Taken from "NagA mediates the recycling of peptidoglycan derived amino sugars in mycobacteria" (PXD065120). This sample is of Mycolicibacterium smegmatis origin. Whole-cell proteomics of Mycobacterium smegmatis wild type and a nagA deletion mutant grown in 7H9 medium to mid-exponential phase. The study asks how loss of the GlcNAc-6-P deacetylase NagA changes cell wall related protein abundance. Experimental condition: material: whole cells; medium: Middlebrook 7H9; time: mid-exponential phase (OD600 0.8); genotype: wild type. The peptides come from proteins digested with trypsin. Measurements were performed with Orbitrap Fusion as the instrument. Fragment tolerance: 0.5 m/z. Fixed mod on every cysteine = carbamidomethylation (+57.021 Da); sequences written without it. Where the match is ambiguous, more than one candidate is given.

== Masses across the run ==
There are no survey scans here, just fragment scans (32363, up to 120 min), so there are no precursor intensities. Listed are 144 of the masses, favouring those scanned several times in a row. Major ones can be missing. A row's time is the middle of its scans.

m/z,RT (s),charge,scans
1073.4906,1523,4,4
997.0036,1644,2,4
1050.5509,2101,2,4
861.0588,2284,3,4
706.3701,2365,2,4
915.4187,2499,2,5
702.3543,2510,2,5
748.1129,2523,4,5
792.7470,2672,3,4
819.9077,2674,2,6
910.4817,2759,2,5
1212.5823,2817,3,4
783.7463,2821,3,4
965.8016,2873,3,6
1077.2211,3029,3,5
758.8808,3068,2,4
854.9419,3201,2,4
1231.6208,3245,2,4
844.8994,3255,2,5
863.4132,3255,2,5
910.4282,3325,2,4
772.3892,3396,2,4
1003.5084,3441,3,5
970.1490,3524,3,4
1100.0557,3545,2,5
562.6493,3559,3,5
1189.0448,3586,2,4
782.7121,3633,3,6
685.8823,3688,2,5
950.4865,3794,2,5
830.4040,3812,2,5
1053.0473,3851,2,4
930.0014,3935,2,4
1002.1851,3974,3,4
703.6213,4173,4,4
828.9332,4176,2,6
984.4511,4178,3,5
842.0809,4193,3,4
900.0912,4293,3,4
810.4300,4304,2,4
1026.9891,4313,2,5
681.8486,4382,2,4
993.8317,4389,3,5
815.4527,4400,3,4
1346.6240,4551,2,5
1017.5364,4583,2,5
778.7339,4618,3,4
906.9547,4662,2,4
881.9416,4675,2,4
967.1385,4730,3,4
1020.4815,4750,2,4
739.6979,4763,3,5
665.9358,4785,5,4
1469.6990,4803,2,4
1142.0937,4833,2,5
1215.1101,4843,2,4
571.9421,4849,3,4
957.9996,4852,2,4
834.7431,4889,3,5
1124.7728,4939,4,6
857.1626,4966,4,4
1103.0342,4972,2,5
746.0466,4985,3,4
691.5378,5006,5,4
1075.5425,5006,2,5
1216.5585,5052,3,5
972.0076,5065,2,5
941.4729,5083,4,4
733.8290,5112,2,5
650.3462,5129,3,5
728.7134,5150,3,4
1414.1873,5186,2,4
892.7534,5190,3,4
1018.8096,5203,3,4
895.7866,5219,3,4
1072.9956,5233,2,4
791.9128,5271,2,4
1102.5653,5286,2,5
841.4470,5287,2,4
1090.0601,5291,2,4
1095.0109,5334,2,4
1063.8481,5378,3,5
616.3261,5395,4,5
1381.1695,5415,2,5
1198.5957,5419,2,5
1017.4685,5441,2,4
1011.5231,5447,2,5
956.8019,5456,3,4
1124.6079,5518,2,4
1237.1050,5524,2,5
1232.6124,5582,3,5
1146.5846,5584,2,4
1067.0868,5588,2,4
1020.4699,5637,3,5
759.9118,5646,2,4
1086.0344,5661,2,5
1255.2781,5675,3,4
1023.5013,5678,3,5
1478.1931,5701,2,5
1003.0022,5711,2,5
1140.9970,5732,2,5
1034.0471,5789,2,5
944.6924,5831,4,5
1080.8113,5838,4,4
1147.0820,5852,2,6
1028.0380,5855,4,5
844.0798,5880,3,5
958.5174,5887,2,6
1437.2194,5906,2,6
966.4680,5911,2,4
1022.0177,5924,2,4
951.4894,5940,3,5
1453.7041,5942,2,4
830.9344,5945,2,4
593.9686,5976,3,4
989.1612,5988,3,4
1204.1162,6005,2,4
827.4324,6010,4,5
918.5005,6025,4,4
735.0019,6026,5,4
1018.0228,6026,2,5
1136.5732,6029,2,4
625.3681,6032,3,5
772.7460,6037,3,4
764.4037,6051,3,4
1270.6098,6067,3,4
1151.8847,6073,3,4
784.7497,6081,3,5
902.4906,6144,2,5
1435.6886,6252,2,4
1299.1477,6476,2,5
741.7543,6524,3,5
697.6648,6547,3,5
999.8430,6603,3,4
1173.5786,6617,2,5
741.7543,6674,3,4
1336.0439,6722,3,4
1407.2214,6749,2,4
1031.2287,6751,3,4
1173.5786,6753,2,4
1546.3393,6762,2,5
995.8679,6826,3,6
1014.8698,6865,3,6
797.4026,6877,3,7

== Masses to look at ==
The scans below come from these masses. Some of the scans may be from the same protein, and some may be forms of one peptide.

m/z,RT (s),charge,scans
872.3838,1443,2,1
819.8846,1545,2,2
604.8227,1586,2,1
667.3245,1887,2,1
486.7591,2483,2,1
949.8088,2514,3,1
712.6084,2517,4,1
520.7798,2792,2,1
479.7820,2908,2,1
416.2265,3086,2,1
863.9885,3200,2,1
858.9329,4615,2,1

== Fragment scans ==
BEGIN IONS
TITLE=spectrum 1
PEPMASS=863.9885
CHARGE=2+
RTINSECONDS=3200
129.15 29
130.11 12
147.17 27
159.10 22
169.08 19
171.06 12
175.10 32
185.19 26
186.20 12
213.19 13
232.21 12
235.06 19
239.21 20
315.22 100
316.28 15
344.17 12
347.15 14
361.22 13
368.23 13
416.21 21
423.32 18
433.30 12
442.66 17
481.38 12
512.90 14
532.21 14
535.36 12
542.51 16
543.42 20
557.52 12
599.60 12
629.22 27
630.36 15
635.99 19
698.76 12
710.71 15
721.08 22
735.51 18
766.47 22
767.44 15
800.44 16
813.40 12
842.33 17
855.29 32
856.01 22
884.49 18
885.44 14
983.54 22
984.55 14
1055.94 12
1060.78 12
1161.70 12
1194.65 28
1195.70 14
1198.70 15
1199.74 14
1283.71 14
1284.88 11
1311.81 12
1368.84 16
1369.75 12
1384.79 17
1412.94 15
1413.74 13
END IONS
Assignments:
mz,ion
129.15,y1-H2O
147.17,y1
315.22,y3
416.21,y4
813.40,b7
855.29,precursor-H2O++
884.49,b8
983.54,b9
984.55,b9 13C
1198.70,b12
1199.74,b12 13C
1283.71,a13
1311.81,b13
1384.79,a14
Call: VTRDEVIAVTGGLTPAK
Confidence in the match: 0.99

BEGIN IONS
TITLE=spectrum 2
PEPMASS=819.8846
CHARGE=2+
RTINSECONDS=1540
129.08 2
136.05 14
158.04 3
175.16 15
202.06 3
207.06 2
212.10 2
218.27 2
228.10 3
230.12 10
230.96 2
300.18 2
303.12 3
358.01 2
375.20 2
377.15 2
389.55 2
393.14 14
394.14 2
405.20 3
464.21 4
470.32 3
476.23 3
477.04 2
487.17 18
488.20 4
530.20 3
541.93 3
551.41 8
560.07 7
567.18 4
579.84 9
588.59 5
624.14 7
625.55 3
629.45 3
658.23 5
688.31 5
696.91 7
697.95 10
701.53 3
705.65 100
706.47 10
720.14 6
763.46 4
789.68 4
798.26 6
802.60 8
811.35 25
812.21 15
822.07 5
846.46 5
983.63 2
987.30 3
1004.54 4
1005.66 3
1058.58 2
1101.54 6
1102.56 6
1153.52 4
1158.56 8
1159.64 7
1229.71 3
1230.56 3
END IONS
Assignments:
mz,ion
136.05,imm Y
158.04,y1-NH3
175.16,y1
202.06,a2
212.10,b2-H2O
228.10,y2-H2O
230.12,b2
303.12,y3
375.20,b3-H2O
393.14,b3
394.14,b3 13C
464.21,b4
470.32,y5-NH3
487.17,y5
488.20,y5 13C
658.23,b7-NH3
705.65,y14++
846.46,y8-NH3
1004.54,y10-NH3
1005.66,y10-NH3 13C
1101.54,y11-NH3
1102.56,y11-NH3 13C
1158.56,y12-NH3
1229.71,y13-NH3
Call: NDYAGPGTGYRPSGAR
Confidence in the match: 0.99

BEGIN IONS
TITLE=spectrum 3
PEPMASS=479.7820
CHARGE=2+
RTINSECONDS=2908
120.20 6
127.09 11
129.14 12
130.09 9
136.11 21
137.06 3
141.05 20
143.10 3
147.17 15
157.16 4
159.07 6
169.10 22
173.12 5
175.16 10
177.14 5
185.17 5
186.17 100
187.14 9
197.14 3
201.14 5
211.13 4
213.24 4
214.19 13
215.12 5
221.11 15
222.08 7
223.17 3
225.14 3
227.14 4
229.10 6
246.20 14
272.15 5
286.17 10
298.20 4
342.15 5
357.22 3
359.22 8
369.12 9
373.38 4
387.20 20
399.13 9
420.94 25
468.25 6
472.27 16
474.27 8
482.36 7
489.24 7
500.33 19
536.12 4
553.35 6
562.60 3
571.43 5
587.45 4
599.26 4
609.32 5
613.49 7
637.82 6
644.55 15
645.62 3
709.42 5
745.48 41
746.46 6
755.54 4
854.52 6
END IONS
Assignments:
mz,ion
129.14,y1-H2O
147.17,y1
186.17,a2
197.14,b2-NH3
214.19,b2
246.20,y2
298.20,b3-NH3
359.22,y3
468.25,b5-NH3
474.27,y4
587.45,y5
644.55,y6
645.62,y6 13C
745.48,y7
746.46,y7 13C
Call: NVTGLDLVK
Confidence in the match: 0.99

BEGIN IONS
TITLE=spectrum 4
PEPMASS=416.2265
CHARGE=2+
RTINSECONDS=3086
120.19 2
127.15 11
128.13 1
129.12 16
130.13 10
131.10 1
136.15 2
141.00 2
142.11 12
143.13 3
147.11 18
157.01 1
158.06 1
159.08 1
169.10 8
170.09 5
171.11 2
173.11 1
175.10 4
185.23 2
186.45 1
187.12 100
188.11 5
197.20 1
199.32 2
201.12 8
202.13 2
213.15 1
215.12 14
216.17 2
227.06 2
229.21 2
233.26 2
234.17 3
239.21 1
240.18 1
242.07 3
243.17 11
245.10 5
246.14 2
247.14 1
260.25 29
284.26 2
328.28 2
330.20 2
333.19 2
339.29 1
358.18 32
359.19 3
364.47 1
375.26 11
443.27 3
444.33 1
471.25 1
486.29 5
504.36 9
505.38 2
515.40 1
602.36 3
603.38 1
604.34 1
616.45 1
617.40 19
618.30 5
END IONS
Assignments:
mz,ion
129.12,y1-H2O
147.11,y1
187.12,a2
215.12,b2
243.17,y2-NH3
260.25,y2
375.26,y3
486.29,y4-H2O
504.36,y4
505.38,y4 13C
617.40,y5
618.30,y5 13C
Call: DVLEDLK
Confidence in the match: 0.99

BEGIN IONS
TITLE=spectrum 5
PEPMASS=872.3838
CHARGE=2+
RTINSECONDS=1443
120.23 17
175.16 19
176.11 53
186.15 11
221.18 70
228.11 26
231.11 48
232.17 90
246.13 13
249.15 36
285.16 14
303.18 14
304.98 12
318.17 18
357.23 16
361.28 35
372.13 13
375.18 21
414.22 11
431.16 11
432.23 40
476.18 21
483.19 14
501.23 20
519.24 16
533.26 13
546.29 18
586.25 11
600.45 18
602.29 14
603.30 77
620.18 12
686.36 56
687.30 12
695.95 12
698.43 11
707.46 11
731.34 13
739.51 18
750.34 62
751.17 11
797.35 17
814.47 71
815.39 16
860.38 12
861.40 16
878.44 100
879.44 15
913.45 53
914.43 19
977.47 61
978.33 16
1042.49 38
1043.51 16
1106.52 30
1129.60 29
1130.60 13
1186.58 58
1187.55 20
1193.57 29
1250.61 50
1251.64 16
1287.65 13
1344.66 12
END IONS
Assignments:
mz,ion
175.16,y1
221.18,a2
231.11,b2-H2O
232.17,y2
249.15,b2
318.17,b3-H2O
361.28,y3
375.18,b4-H2O
414.22,y4-H2O
432.23,y4
476.18,b5-H2O
533.26,b6-H2O
546.29,y5
586.25,y6-NH3
603.30,y6
695.95,y14-H2O++
750.34,y7
751.17,y7 13C
860.38,y8-H2O
861.40,y8-NH3
878.44,y8
879.44,y8 13C
977.47,y9
978.33,y9 13C
1106.52,y10
1193.57,y11
1250.61,y12
1251.64,y12 13C
Call: FTSGTGSEVQM[Oxidation]GNAEGR
Confidence in the match: 0.99

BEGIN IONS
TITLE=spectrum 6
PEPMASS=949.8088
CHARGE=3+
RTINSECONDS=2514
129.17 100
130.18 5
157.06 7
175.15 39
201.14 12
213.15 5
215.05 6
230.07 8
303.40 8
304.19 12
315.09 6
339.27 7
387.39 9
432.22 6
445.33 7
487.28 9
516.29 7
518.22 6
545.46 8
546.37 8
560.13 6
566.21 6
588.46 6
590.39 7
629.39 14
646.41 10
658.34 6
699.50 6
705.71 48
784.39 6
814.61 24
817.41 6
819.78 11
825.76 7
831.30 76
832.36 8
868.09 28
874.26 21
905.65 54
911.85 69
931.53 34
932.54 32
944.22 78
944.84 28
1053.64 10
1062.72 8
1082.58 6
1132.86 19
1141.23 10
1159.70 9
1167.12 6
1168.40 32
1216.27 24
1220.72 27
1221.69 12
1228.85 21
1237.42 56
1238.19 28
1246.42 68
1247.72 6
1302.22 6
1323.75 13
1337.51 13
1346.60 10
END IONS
Relative to scan 2, the neutral mass is about 1208.65 Da heavier. Shared peaks include scan 2's y1, y3, y5 and y14++.
Assignments:
mz,ion
157.06,y1-H2O
175.15,y1
201.14,a2
303.40,y3
339.27,b3-H2O
432.22,y8++
487.28,y5
588.46,y12++
705.71,y14++
819.78,y16++
831.30,y24+++
911.85,y26+++
944.22,precursor-H2O+++
1053.64,b10
1141.23,y22++
1220.72,b23-H2O++
1246.42,y24++
1323.75,b12
1337.51,b26++
Call: DLKPLSAVNDRNDYAGPGTGYRPSGAR
Confidence in the match: 0.90

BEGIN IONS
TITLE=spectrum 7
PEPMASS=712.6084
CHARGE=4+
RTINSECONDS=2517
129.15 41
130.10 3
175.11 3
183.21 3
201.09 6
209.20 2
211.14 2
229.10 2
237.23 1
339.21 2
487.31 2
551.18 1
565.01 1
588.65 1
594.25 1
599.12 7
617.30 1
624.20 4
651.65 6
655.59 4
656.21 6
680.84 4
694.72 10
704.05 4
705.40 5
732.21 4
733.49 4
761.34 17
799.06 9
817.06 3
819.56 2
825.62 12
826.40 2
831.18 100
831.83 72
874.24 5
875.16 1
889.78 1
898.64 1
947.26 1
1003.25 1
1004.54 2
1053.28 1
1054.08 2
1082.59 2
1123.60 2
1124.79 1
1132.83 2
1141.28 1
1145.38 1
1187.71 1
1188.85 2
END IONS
The same neutral mass as scan 6, at another charge and at about the same time. Recurring here: scan 6's y1, y5, y14++ and y24+++.
Assignments:
mz,ion
175.11,y1
201.09,a2
211.14,b2-H2O
487.31,y5
599.12,y17+++
624.20,y13++
705.40,y14++
732.21,y21+++
761.34,y22+++
799.06,y23+++
831.18,y24+++
1004.54,y10-NH3
Call: DLKPLSAVNDRNDYAGPGTGYRPSGAR
Confidence in the match: 0.99

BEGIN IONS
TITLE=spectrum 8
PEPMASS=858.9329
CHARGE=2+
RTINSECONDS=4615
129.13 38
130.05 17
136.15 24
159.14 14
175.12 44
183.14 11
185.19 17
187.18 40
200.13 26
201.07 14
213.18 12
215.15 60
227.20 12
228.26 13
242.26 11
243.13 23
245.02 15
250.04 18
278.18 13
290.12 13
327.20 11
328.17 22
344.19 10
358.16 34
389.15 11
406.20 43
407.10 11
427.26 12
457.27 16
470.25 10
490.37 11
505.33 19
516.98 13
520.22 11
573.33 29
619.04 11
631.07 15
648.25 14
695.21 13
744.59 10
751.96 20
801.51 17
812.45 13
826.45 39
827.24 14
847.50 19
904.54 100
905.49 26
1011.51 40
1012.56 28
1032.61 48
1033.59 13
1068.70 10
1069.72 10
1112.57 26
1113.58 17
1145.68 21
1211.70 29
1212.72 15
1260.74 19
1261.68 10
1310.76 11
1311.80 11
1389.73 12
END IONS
Relative to scan 4, the neutral mass is about 885.41 Da heavier. The peaks in common include that scan's b2. Shifted by that mass: scan 4's y1 to 1032.61 (y9 here), y2 to 1145.68 (y10 here), y3 to 1260.74 (y11 here), y4 to 1389.73 (y12 here).
Assignments:
mz,ion
175.12,y1
187.18,a2
215.15,b2
290.12,y2
328.17,b3
457.27,b4
516.98,y9++
520.22,y4
573.33,y10++
631.07,y11++
648.25,y5
751.96,y13++
801.51,y14++
847.50,y7
904.54,y8
905.49,y8 13C
1032.61,y9
1033.59,y9 13C
1145.68,y10
1260.74,y11
1261.68,y11 13C
1389.73,y12
Call: DVLEDLKGAQQVMDR
Confidence in the match: 0.99

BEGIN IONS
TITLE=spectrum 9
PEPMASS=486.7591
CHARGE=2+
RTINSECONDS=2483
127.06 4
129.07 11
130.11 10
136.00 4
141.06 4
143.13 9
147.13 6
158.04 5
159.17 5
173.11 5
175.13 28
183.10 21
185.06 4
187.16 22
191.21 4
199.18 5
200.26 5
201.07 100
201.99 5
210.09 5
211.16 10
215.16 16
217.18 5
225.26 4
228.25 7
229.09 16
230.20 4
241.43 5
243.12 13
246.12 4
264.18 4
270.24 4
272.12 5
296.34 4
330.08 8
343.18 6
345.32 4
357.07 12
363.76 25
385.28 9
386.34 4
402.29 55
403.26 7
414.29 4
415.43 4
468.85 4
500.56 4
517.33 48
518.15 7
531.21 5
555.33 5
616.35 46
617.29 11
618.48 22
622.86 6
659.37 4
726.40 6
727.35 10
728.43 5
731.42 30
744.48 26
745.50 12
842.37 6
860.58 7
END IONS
Assignments:
mz,ion
175.13,y1
201.07,a2
211.16,b2-H2O
229.09,b2
270.24,y2-H2O
345.32,y3
357.07,b3
363.76,y7-H2O++
385.28,y4-NH3
402.29,y4
403.26,y4 13C
517.33,y5
518.15,y5 13C
616.35,y6
617.29,y6 13C
726.40,y7-H2O
727.35,y7-NH3
728.43,y7-NH3 13C
744.48,y7
745.50,y7 13C
Call: DLQVDGGLR
Confidence in the match: 0.99

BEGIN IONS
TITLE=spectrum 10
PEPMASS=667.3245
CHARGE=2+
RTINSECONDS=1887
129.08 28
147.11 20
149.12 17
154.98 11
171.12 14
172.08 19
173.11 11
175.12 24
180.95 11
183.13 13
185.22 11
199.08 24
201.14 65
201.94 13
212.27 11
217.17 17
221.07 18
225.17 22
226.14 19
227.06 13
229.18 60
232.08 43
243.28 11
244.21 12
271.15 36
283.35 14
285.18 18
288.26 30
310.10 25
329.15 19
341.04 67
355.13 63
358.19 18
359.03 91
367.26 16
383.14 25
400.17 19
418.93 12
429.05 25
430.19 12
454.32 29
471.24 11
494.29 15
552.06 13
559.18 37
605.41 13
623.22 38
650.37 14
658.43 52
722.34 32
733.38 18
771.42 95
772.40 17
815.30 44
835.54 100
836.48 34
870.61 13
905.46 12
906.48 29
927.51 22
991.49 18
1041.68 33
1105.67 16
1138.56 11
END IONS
Assignments:
mz,ion
175.12,y1
201.14,a2
229.18,b2
232.08,y2
329.15,y3-H2O
383.14,b4-NH3
400.17,b4
471.24,a5
494.29,y4
623.22,y5
658.43,precursor-H2O++
722.34,y6
835.54,y7
836.48,y7 13C
991.49,y9
1105.67,y10
Call: VENGVIVEM[Oxidation]DGR
Confidence in the match: 0.99

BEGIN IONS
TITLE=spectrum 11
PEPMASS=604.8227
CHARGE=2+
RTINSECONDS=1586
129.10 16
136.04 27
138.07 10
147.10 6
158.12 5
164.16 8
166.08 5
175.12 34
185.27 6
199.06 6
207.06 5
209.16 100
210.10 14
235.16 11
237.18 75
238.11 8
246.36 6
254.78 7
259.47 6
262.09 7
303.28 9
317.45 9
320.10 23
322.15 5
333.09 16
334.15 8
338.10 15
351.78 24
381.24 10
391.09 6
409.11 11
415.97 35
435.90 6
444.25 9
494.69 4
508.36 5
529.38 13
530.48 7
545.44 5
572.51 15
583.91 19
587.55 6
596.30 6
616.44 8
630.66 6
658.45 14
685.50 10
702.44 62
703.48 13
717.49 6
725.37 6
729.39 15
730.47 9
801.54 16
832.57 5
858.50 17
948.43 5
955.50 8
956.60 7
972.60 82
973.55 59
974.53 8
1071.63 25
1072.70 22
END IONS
Assignments:
mz,ion
158.12,y1-NH3
175.12,y1
209.16,a2
237.18,b2
333.09,b3-H2O
529.38,y5
658.45,y6
729.39,y7
858.50,y8
955.50,y9-NH3
972.60,y9
973.55,y9 13C
1071.63,y10
Call: HVNEAEIVAAR
Confidence in the match: 0.99

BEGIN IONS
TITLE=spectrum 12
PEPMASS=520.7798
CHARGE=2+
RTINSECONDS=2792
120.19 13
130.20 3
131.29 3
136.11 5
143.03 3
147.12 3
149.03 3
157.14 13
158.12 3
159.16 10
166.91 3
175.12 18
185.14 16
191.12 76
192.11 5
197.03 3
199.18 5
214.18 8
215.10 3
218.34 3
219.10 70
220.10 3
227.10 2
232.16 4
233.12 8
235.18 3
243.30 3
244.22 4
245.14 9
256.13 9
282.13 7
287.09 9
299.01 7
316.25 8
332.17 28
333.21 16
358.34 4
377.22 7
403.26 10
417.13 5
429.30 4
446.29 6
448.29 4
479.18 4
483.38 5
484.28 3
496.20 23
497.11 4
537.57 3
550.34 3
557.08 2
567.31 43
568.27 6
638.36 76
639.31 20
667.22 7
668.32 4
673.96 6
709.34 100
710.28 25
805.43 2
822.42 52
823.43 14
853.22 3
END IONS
Assignments:
mz,ion
120.19,imm F
136.11,imm Y
157.14,y1-H2O
175.12,y1
191.12,a2
219.10,b2
244.22,y2-H2O
245.14,y2-NH3
316.25,y3-NH3
332.17,b3
333.21,y3
403.26,b4
446.29,a5
479.18,y4-NH3
496.20,y4
497.11,y4 13C
550.34,y5-NH3
567.31,y5
568.27,y5 13C
638.36,y6
639.31,y6 13C
709.34,y7
710.28,y7 13C
805.43,y8-NH3
822.42,y8
823.43,y8 13C
Call: AFLAAAYASR
Confidence in the match: 0.99

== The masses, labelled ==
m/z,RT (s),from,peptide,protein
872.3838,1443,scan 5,FTSGTGSEVQM[Oxidation]GNAEGR,Diol/glycerol dehydratase large subunit domain-containing protein (I7FGK5)
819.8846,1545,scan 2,NDYAGPGTGYRPSGAR,Diol/glycerol dehydratase large subunit domain-containing protein (I7FGK5)
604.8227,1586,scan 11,HVNEAEIVAAR,Diol/glycerol dehydratase large subunit domain-containing protein (I7FGK5)
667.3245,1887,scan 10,VENGVIVEM[Oxidation]DGR,Diol/glycerol dehydratase large subunit domain-containing protein (I7FGK5)
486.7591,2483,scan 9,DLQVDGGLR,Diol/glycerol dehydratase large subunit domain-containing protein (I7FGK5)
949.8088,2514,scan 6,DLKPLSAVNDRNDYAGPGTGYRPSGAR,Diol/glycerol dehydratase large subunit domain-containing protein (I7FGK5)
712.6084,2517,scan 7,DLKPLSAVNDRNDYAGPGTGYRPSGAR,Diol/glycerol dehydratase large subunit domain-containing protein (I7FGK5)
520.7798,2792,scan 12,AFLAAAYASR,Diol/glycerol dehydratase large subunit domain-containing protein (I7FGK5)
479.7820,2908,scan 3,NVTGLDLVK,Diol/glycerol dehydratase large subunit domain-containing protein (I7FGK5)
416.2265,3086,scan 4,DVLEDLK,Diol/glycerol dehydratase large subunit domain-containing protein (I7FGK5)
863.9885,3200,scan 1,VTRDEVIAVTGGLTPAK,Diol/glycerol dehydratase large subunit domain-containing protein (I7FGK5)
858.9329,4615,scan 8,DVLEDLKGAQQVMDR,Diol/glycerol dehydratase large subunit domain-containing protein (I7FGK5)

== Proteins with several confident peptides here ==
- Scans 1, 2, 3, 4, 5, 6, 7, 8, 9, 10, 11 and 12: 11 peptides of Diol/glycerol dehydratase large subunit domain-containing protein (MSMEI_1510, I7FGK5). These scans cover residues 55-66, 108-124, 255-264, 270-286, 405-424, 464-487 and 523-549 of its 570 residues.